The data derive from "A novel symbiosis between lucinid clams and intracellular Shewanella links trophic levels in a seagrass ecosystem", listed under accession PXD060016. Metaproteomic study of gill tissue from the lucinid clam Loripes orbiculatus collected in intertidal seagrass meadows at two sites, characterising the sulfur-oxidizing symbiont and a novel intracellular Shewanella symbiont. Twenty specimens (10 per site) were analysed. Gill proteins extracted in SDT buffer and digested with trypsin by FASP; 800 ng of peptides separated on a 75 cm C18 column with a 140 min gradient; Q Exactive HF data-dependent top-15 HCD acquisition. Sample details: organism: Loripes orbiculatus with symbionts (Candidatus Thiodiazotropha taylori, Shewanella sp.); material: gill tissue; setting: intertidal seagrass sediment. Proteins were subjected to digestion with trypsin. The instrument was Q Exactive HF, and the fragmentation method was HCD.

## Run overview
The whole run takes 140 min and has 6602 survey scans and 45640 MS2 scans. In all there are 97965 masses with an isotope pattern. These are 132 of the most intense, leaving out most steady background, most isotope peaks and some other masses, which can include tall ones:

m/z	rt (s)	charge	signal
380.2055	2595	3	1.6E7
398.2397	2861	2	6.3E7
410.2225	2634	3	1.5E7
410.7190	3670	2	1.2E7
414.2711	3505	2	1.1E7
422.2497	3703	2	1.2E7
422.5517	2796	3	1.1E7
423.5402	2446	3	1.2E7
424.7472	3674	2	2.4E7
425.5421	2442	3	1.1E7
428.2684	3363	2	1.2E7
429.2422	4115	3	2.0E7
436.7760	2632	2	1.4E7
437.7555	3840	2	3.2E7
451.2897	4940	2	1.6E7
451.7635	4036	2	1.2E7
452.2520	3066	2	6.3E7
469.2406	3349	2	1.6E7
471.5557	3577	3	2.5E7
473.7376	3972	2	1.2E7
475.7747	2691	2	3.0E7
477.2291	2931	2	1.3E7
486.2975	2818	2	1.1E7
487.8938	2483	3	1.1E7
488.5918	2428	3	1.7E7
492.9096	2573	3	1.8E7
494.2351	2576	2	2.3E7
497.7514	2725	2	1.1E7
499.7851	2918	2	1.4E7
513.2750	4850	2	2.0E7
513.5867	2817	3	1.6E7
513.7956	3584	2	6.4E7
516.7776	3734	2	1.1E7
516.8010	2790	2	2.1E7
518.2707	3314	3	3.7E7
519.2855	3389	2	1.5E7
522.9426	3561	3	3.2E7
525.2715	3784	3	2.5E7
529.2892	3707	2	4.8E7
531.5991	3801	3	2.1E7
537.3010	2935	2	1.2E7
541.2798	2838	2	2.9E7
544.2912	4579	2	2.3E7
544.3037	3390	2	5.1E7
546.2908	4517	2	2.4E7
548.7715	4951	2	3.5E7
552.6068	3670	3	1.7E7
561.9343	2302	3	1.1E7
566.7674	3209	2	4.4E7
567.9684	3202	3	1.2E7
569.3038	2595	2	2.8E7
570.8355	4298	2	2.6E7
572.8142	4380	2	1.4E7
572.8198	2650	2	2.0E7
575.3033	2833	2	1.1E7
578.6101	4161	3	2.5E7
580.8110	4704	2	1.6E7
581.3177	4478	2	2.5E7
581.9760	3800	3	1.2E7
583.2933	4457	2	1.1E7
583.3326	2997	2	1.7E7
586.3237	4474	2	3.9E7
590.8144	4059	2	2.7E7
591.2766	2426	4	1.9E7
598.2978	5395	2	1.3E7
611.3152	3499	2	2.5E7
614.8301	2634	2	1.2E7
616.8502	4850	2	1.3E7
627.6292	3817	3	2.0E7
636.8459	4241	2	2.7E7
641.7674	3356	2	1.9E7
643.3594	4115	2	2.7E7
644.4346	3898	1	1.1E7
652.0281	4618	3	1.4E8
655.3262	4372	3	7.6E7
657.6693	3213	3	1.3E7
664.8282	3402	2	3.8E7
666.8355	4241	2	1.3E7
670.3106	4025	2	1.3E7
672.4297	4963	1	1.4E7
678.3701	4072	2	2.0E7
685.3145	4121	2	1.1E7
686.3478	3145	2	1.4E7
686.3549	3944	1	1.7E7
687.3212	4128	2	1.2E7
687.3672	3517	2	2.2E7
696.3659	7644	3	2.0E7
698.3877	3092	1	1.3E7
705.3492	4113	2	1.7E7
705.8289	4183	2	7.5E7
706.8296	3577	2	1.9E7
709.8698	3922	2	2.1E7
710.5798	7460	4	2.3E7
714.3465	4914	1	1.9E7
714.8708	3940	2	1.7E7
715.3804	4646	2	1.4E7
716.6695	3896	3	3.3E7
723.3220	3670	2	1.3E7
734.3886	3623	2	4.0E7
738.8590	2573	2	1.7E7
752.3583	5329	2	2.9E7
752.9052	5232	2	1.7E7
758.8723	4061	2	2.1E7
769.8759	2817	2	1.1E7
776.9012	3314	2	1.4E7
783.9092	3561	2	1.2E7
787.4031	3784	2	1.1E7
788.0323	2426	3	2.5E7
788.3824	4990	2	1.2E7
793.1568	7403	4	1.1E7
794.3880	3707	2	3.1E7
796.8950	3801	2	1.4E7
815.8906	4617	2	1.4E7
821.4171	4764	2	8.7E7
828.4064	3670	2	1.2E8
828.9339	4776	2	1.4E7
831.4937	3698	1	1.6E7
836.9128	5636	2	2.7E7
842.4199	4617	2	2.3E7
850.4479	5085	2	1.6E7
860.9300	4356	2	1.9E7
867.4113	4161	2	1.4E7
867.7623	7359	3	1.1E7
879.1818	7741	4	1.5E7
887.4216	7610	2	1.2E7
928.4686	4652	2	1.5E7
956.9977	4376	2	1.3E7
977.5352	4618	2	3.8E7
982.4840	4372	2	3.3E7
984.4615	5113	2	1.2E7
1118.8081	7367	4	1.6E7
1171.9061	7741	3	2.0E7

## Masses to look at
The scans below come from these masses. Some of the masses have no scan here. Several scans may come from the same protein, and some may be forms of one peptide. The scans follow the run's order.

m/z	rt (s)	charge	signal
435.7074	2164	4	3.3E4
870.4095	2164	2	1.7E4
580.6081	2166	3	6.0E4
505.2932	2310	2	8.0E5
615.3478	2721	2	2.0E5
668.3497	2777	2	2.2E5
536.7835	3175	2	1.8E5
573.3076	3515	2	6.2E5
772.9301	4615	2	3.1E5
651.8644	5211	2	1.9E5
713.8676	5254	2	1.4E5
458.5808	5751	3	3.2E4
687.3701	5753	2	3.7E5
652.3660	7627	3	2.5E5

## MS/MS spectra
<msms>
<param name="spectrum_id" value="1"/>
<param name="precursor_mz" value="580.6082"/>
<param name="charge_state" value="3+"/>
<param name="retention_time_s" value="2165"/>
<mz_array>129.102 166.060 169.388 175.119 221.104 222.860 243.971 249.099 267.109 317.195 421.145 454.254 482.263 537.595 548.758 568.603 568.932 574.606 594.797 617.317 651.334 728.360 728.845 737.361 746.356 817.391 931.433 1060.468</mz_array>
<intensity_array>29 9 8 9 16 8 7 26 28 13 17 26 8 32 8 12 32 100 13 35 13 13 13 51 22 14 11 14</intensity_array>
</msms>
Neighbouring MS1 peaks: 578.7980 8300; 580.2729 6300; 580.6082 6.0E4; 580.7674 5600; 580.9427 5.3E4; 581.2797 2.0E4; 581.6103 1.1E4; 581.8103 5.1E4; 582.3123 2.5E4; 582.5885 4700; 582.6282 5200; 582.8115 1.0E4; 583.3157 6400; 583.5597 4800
Peptide call: EHGDLKENAEYHAAR
ID confidence: 0.99
Alternative assignments: none
From: Transcription elongation factor GreA (greA, A0A9E4P710, Candidatus Thiodiazotropha)
Annotated peaks: 175.119 is y1; 249.099 is b2-H2O; 267.109 is b2; 317.195 is y3; 421.145 is b4-H2O; 454.254 is y4; 537.595 is y14(3+); 574.606 is precursor-H2O(3+); 594.797 is y10(2+); 617.317 is y5; 651.334 is y11(2+); 728.360 is y6-H2O; 728.845 is y13-NH3(2+); 737.361 is y13(2+); 746.356 is y6; 817.391 is y7; 931.433 is y8; 1060.468 is y9

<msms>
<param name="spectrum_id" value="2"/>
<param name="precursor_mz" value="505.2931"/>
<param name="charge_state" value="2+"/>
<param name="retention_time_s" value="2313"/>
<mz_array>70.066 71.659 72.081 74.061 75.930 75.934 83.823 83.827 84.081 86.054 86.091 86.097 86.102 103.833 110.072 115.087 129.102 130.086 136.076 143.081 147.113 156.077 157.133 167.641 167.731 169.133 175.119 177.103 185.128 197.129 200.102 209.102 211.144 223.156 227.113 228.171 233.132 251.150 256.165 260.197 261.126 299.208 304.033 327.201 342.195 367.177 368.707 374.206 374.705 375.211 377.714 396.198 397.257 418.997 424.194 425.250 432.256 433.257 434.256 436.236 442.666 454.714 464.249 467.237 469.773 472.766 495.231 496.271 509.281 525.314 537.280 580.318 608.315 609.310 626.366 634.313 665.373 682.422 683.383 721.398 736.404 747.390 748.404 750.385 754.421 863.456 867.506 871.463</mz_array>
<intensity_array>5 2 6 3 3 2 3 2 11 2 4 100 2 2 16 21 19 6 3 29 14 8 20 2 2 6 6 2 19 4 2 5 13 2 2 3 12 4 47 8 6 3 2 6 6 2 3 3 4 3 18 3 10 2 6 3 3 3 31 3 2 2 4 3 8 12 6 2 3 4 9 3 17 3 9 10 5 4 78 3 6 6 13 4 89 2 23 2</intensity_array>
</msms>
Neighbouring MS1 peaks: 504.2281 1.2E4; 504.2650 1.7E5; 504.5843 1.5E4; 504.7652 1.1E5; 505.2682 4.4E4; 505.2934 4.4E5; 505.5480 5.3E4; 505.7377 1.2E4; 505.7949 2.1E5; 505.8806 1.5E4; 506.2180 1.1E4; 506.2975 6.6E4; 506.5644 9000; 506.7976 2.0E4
Peptide call: AALAGTQHIK
ID confidence: 0.99
Alternative assignments: none
From: Chaperone protein ClpB (clpB, A0AAD1KBG6, Shewanella algae)
Annotated peaks: 74.061 is Imm-T; 84.081 is Imm-K-NH3; 86.097 is Imm-L/I; 110.072 is Imm-H; 115.087 is a2; 129.102 is y1-H2O; 130.086 is y1-NH3; 143.081 is b2; 147.113 is y1; 157.133 is internal AL-CO; 185.128 is internal AL; 223.156 is internal HI-CO; 228.171 is a3; 251.150 is internal HI; 256.165 is b3; 260.197 is y2; 299.208 is a4; 327.201 is b4; 342.195 is y6(2+); 368.707 is y7-H2O(2+); 377.714 is y7(2+); 397.257 is y3; 424.194 is internal GTQH; 425.250 is y8-H2O(2+); 434.256 is y8(2+); 469.773 is y9(2+); 525.314 is y4; 626.366 is y5; 665.373 is y6-H2O; 683.383 is y6; 736.404 is y7-H2O; 750.385 is b8; 754.421 is y7; 867.506 is y8

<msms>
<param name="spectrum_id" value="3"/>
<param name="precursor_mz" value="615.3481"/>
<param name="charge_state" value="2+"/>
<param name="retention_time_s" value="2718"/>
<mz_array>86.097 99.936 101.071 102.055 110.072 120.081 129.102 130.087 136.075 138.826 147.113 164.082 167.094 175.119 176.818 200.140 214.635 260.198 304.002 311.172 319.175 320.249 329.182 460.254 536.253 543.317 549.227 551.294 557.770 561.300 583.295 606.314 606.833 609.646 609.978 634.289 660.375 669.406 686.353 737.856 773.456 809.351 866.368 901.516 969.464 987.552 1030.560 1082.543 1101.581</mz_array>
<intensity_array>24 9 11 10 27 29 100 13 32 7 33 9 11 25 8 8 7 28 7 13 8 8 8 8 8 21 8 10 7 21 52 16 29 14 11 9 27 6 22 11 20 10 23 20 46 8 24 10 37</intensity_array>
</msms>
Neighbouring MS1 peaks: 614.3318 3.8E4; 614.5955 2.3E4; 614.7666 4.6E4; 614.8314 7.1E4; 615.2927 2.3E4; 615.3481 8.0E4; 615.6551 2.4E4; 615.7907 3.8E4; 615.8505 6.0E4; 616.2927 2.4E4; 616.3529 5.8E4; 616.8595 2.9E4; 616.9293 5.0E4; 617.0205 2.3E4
Peptide call: KAEQLVTGVER
ID confidence: 0.99
Alternative assignments: none
From: BON domain-containing protein (JAZ07_15960, A0A9E4P510, Candidatus Thiodiazotropha)
Annotated peaks: 86.097 is Imm-L/I; 101.071 is Imm-Q; 102.055 is Imm-E; 175.119 is y1; 200.140 is b2; 311.172 is b3-H2O; 329.182 is b3; 460.254 is y4; 551.294 is y10(2+); 561.300 is y5; 606.833 is precursor-NH3(2+); 660.375 is y6; 669.406 is b6; 773.456 is y7; 901.516 is y8; 1030.560 is y9; 1101.581 is y10

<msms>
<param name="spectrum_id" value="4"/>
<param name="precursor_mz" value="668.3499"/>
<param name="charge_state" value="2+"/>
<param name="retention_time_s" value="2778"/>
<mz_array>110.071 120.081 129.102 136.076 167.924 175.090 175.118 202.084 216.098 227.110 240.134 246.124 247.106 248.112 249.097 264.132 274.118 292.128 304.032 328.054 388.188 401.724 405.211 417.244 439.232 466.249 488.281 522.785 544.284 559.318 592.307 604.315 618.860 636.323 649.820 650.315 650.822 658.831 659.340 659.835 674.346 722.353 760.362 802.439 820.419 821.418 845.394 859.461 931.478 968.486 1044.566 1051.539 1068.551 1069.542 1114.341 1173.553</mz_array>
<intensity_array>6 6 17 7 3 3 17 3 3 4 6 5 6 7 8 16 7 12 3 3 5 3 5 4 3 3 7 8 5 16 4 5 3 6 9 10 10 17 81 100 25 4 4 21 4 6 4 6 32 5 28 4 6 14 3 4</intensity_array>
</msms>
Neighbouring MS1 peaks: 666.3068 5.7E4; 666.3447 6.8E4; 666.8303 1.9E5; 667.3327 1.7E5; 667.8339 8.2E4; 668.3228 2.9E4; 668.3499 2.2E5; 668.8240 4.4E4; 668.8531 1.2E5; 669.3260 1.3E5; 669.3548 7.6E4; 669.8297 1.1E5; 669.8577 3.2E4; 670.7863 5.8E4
Peptide call: QYIEKDAALER
ID confidence: 0.70
Alternative assignments: QYLEKDAALER [0.30]
Leucine and isoleucine cannot be told apart here.
From: Chaperone protein ClpB (clpB, A0AAD1KBG6, Shewanella algae)
Annotated peaks for the first candidate: 136.076 is Imm-Y; 175.118 is y1; 264.132 is a2; 274.118 is b2-H2O; 292.128 is b2; 388.188 is b3-NH3; 401.724 is y7(2+); 405.211 is b3; 417.244 is y3; 466.249 is y8(2+); 488.281 is y4; 522.785 is y9(2+); 559.318 is y5; 604.315 is y10(2+); 659.340 is precursor-H2O(2+); 659.835 is precursor-NH3(2+); 674.346 is y6; 802.439 is y7; 931.478 is y8; 1044.566 is y9

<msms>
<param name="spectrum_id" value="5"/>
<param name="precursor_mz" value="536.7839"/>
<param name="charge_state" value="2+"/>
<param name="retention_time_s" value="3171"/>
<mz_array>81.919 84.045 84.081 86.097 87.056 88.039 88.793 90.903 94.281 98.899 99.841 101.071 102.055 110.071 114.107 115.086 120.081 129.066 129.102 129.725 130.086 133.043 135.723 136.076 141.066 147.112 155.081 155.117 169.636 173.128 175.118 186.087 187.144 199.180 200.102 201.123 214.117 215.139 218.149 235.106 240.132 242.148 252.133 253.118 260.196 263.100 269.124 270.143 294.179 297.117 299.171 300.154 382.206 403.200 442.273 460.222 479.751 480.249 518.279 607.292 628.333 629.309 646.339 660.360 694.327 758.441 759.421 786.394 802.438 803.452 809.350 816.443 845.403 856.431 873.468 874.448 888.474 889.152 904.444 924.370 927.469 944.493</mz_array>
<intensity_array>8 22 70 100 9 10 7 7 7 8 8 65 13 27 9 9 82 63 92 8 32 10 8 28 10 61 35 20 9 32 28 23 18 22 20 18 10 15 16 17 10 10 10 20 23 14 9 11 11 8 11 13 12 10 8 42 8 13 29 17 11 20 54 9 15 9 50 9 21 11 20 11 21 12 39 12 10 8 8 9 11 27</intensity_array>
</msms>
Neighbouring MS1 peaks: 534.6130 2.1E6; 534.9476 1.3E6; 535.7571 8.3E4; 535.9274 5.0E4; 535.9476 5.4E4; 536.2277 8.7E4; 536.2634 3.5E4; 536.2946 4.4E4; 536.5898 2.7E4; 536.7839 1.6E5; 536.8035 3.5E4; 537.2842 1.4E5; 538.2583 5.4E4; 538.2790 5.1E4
Peptide call: GAANLQEELK
ID confidence: 0.95
Alternative assignments: none
From: Transcription elongation factor GreA (greA, A0A9E4P710, Candidatus Thiodiazotropha)
Annotated peaks: 84.045 is Imm-E-H2O; 84.081 is Imm-K-NH3; 86.097 is Imm-L/I; 87.056 is Imm-N; 101.071 is a2; 102.055 is Imm-E; 129.066 is b2; 129.102 is y1-H2O; 130.086 is y1-NH3; 147.112 is y1; 200.102 is b3; 260.196 is y2; 297.117 is b4-NH3; 299.171 is internal ANL; 518.279 is y4; 628.333 is y5-H2O; 629.309 is y5-NH3; 646.339 is y5; 759.421 is y6; 856.431 is y7-NH3; 873.468 is y7; 927.469 is y8-NH3; 944.493 is y8

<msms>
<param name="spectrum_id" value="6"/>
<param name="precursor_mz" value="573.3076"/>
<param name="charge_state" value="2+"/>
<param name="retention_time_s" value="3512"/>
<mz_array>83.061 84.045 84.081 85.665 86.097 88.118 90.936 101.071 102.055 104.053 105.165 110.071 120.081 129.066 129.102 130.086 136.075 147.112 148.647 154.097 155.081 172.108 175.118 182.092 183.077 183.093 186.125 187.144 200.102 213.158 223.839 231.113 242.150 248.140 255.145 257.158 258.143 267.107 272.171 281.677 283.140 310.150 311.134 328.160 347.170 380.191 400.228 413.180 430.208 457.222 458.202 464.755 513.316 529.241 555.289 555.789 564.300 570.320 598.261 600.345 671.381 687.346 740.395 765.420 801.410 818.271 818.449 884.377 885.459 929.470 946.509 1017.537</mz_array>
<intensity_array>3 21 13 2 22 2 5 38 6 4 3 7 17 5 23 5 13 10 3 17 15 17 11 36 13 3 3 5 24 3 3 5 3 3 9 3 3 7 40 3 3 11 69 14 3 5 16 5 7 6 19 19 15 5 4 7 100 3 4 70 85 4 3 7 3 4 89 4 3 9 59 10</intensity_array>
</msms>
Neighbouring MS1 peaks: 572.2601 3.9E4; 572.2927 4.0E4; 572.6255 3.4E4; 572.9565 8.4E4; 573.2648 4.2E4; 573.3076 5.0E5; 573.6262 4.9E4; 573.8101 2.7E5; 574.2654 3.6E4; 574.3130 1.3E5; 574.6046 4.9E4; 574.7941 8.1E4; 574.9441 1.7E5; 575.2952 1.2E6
Peptide call: QAQFASLQPR
ID confidence: 0.99
Alternative assignments: none
Annotated peaks: 84.045 is Imm-Q-NH3; 86.097 is Imm-L/I; 101.071 is a1; 120.081 is Imm-F; 172.108 is a2; 175.118 is y1; 182.092 is b2-H2O; 183.077 is b2-NH3; 200.102 is b2; 242.150 is internal LQ; 255.145 is y2-NH3; 272.171 is y2; 310.150 is b3-H2O; 311.134 is b3-NH3; 328.160 is b3; 347.170 is internal AQF; 400.228 is y3; 457.222 is b4-H2O; 458.202 is b4-NH3; 464.755 is y8-H2O(2+); 513.316 is y4; 529.241 is b5-NH3; 564.300 is precursor-H2O(2+); 600.345 is y5; 671.381 is y6; 818.449 is y7; 946.509 is y8; 1017.537 is y9

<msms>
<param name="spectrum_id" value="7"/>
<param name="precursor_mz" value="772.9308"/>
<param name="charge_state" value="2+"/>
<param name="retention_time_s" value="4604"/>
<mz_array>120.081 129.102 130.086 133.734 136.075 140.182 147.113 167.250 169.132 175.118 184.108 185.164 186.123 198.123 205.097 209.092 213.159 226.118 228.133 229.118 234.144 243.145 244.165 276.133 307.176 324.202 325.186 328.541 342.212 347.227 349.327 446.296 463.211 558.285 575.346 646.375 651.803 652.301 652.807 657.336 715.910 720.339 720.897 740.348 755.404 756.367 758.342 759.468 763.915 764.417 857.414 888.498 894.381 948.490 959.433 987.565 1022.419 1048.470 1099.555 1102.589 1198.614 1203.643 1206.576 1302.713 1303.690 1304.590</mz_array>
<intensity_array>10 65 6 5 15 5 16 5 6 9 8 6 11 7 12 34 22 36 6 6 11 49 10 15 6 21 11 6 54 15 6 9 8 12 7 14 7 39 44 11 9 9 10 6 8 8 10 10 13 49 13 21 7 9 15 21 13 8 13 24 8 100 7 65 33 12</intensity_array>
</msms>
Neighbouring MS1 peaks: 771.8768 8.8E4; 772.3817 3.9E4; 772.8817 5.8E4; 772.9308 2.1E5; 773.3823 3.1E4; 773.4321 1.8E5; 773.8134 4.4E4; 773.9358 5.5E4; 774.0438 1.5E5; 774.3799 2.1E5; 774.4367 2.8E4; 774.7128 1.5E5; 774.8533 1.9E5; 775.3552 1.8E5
Peptide call: NKVTDVEIAEVLSK
ID confidence: 0.99
Alternative assignments: none
From: Chaperone protein ClpB (clpB, A0AAD1KBG6, Shewanella algae)
Annotated peaks: 129.102 is y1-H2O; 130.086 is y1-NH3; 147.113 is y1; 185.164 is internal VL-CO; 213.159 is internal VL; 226.118 is b2-NH3; 229.118 is internal VE; 234.144 is y2; 243.145 is b2; 324.202 is b3-H2O; 325.186 is b3-NH3; 342.212 is b3; 347.227 is y3; 446.296 is y4; 558.285 is b5; 575.346 is y5; 646.375 is y6; 715.910 is y13(2+); 759.468 is y7; 763.915 is precursor-H2O(2+); 764.417 is precursor-NH3(2+); 888.498 is y8; 987.565 is y9; 1099.555 is b10; 1102.589 is y10; 1198.614 is b11; 1203.643 is y11; 1302.713 is y12

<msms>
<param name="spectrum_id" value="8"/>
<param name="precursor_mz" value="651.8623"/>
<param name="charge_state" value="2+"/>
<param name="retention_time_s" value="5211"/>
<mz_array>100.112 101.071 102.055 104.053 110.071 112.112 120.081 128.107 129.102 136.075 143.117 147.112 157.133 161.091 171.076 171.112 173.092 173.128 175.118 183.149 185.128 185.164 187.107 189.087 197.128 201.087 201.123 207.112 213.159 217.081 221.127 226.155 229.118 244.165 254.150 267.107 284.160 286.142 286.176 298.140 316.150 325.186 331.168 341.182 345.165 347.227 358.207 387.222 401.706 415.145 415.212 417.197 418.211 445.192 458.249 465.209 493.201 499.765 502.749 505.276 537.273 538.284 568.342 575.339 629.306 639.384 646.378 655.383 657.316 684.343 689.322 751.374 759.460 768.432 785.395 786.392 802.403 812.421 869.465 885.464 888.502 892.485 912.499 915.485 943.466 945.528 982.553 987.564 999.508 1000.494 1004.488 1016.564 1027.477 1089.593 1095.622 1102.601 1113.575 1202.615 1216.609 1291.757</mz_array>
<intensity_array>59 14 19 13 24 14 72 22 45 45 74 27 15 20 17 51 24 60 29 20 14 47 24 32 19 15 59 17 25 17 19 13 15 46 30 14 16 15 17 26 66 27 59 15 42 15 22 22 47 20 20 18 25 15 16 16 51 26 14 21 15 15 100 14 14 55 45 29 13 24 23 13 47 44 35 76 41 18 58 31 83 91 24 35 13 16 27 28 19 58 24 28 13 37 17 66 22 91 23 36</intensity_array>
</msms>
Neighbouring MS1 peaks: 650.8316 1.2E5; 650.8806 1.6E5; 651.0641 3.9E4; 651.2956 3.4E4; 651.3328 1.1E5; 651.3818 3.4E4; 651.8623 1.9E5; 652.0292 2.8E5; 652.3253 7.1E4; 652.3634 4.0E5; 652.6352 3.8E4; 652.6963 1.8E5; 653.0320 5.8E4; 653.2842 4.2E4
Against scan 7, this peptide measures about 242.14 Da lighter. The peaks in common include that scan's y1, y3, y5, y6, y7, y8, y9 and y10. Shifted by that mass: scan 7's b5 to 316.150 (b3 here).
Peptide call: VTDVEIAEVLSK
ID confidence: 0.99
Alternative assignments: none
From: Chaperone protein ClpB (clpB, A0AAD1KBG6, Shewanella algae)
Annotated peaks: 102.055 is Imm-E; 129.102 is y1-H2O; 147.112 is y1; 173.128 is a2; 201.123 is b2; 298.140 is b3-H2O; 316.150 is b3; 347.227 is y3; 575.339 is y5; 646.378 is y6; 759.460 is y7; 888.502 is y8; 987.564 is y9; 1102.601 is y10

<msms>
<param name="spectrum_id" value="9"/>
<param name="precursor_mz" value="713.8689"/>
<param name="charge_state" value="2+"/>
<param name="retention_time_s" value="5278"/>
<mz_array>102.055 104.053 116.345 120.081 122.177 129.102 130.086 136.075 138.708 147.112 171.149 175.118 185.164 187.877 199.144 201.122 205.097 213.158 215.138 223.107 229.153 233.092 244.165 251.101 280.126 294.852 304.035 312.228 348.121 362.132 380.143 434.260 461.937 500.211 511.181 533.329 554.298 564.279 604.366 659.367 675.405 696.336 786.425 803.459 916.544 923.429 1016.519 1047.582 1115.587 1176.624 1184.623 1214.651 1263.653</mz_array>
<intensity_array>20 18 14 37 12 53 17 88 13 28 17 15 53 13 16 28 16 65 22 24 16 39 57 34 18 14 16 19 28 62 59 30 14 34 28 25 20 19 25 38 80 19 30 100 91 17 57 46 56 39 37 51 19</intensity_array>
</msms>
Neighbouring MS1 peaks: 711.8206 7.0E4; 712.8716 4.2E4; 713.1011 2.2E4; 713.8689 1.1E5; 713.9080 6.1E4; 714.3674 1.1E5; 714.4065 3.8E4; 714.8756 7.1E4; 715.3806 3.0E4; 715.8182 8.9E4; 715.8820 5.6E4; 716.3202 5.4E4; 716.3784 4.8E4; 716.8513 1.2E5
Peptide call: YSEMIQAAVSSLK
ID confidence: 0.99
Alternative assignments: none
From: Histone H1/H5 family protein (JAY77_22650, A0A9E4NPC6, Candidatus Thiodiazotropha)
Annotated peaks: 102.055 is Imm-E; 104.053 is Imm-M; 129.102 is y1-H2O; 130.086 is y1-NH3; 136.075 is Imm-Y; 147.112 is y1; 201.122 is internal SL; 223.107 is a2; 233.092 is b2-H2O; 251.101 is b2; 348.121 is internal SEM; 362.132 is b3-H2O; 380.143 is b3; 434.260 is y4; 511.181 is b4; 533.329 is y5; 604.366 is y6; 675.405 is y7; 786.425 is y8-NH3; 803.459 is y8; 916.544 is y9; 1047.582 is y10; 1176.624 is y11; 1263.653 is y12

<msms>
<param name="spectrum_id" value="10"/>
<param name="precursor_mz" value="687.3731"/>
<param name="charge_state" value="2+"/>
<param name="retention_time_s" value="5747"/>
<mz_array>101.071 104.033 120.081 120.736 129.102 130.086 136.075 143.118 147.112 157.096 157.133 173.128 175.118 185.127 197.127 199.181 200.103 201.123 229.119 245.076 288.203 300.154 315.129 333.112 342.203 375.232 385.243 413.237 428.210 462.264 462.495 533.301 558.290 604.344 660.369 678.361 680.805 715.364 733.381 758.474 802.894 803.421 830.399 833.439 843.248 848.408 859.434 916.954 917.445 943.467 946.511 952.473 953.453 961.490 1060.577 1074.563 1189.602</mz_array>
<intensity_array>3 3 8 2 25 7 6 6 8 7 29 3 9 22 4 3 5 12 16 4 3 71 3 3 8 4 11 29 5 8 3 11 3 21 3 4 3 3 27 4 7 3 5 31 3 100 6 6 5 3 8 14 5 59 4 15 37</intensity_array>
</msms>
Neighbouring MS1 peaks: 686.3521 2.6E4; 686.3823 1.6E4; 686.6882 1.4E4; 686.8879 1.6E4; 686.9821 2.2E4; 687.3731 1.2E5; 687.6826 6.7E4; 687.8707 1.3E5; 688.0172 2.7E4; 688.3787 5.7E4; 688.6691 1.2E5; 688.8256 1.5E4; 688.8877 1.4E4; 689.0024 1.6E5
Peptide call: AIDLIDEAASSIR
ID confidence: 0.90
Alternative assignments: none
From: Chaperone protein ClpB (clpB, A0AAD1KBG6, Shewanella algae)
Annotated peaks: 157.133 is a2; 173.128 is internal SI-CO; 175.118 is y1; 185.127 is b2; 201.123 is internal SI; 229.119 is internal ID; 245.076 is internal DE; 288.203 is y2; 300.154 is b3; 342.203 is internal IDL; 375.232 is y3; 385.243 is a4; 413.237 is b4; 462.264 is y4; 533.301 is y5; 604.344 is y6; 678.361 is precursor-H2O(2+); 715.364 is y7-H2O; 733.381 is y7; 830.399 is y8-H2O; 848.408 is y8; 961.490 is y9; 1189.602 is y11

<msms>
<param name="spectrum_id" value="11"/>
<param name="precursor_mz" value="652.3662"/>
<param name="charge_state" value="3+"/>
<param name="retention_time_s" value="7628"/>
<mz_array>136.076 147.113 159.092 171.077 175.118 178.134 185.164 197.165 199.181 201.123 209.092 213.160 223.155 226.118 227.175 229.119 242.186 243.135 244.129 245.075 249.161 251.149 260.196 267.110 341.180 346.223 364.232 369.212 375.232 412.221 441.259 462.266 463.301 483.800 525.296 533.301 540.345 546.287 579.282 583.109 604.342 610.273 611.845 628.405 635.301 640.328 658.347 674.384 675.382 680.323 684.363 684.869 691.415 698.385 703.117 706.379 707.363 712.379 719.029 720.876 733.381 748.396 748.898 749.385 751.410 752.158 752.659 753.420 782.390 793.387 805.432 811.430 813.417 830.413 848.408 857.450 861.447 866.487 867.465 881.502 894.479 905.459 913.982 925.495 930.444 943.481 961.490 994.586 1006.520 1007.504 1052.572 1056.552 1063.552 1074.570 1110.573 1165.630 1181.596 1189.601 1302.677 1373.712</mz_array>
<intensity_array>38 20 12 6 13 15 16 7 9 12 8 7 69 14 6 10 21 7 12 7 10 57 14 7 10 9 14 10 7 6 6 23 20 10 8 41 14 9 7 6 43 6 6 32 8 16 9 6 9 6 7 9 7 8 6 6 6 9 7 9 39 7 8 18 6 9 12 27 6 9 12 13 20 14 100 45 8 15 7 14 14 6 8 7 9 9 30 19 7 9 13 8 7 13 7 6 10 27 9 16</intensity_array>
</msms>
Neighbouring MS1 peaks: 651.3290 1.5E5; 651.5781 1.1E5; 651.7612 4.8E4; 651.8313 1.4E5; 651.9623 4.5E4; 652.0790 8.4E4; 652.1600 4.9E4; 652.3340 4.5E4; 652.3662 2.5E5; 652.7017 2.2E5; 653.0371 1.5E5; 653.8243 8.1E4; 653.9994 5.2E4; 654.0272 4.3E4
Relative to scan 10, this peptide measures about 581.35 Da heavier. Shared peaks include that scan's y3, y4, y5, y6, y7, y8, y9 and y11. Moved by the same mass: scan 10's b3 to 881.502 (b8 here), b4 to 994.586 (b9 here).
Peptide call: KLPDKAIDLIDEAASSIR
ID confidence: 0.99
Alternative assignments: none
From: Chaperone protein ClpB (clpB, A0AAD1KBG6, Shewanella algae)
Annotated peaks: 175.118 is y1; 242.186 is b2; 341.180 is internal PDK; 375.232 is y3; 441.259 is b8(2+); 462.266 is y4; 525.296 is internal PDKAI; 533.301 is y5; 604.342 is y6; 611.845 is b11(2+); 640.328 is internal PDKAID; 733.381 is y7; 751.410 is y14(2+); 848.408 is y8; 857.450 is y16(2+); 881.502 is b8; 913.982 is y17(2+); 943.481 is y9-H2O; 961.490 is y9; 994.586 is b9; 1056.552 is y10-H2O; 1074.570 is y10; 1189.601 is y11; 1302.677 is y12; 1373.712 is y13

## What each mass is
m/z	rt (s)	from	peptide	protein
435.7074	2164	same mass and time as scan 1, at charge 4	EHGDLKENAEYHAAR	greA
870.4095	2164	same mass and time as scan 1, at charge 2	EHGDLKENAEYHAAR	greA
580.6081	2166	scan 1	EHGDLKENAEYHAAR	greA
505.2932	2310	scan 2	AALAGTQHIK	clpB
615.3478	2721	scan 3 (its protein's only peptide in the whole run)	KAEQLVTGVER	BON domain-containing protein (A0A9E4P510) (rests on one peptide)
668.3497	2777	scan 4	QYIEKDAALER (I or L uncertain)	clpB
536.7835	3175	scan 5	GAANLQEELK	greA
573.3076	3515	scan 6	QAQFASLQPR	-
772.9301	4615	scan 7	NKVTDVEIAEVLSK	clpB
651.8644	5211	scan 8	VTDVEIAEVLSK	clpB
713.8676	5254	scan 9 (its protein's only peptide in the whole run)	YSEMIQAAVSSLK	Histone H1/H5 family protein (A0A9E4NPC6) (rests on one peptide)
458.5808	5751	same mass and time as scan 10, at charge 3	AIDLIDEAASSIR	clpB
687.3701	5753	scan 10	AIDLIDEAASSIR	clpB
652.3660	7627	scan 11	KLPDKAIDLIDEAASSIR	clpB

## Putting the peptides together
- Scans 1 and 5: 2 peptides of Transcription elongation factor GreA (greA, A0A9E4P710, Candidatus Thiodiazotropha). These scans cover residues 10-19 and 38-52 of its 158 residues.
- Scans 2, 4, 7, 8, 10 and 11: 6 peptides of Chaperone protein ClpB (clpB, A0AAD1KBG6, Shewanella algae). These scans cover residues 321-331, 385-402, 467-476 and 529-542 of its 857 residues.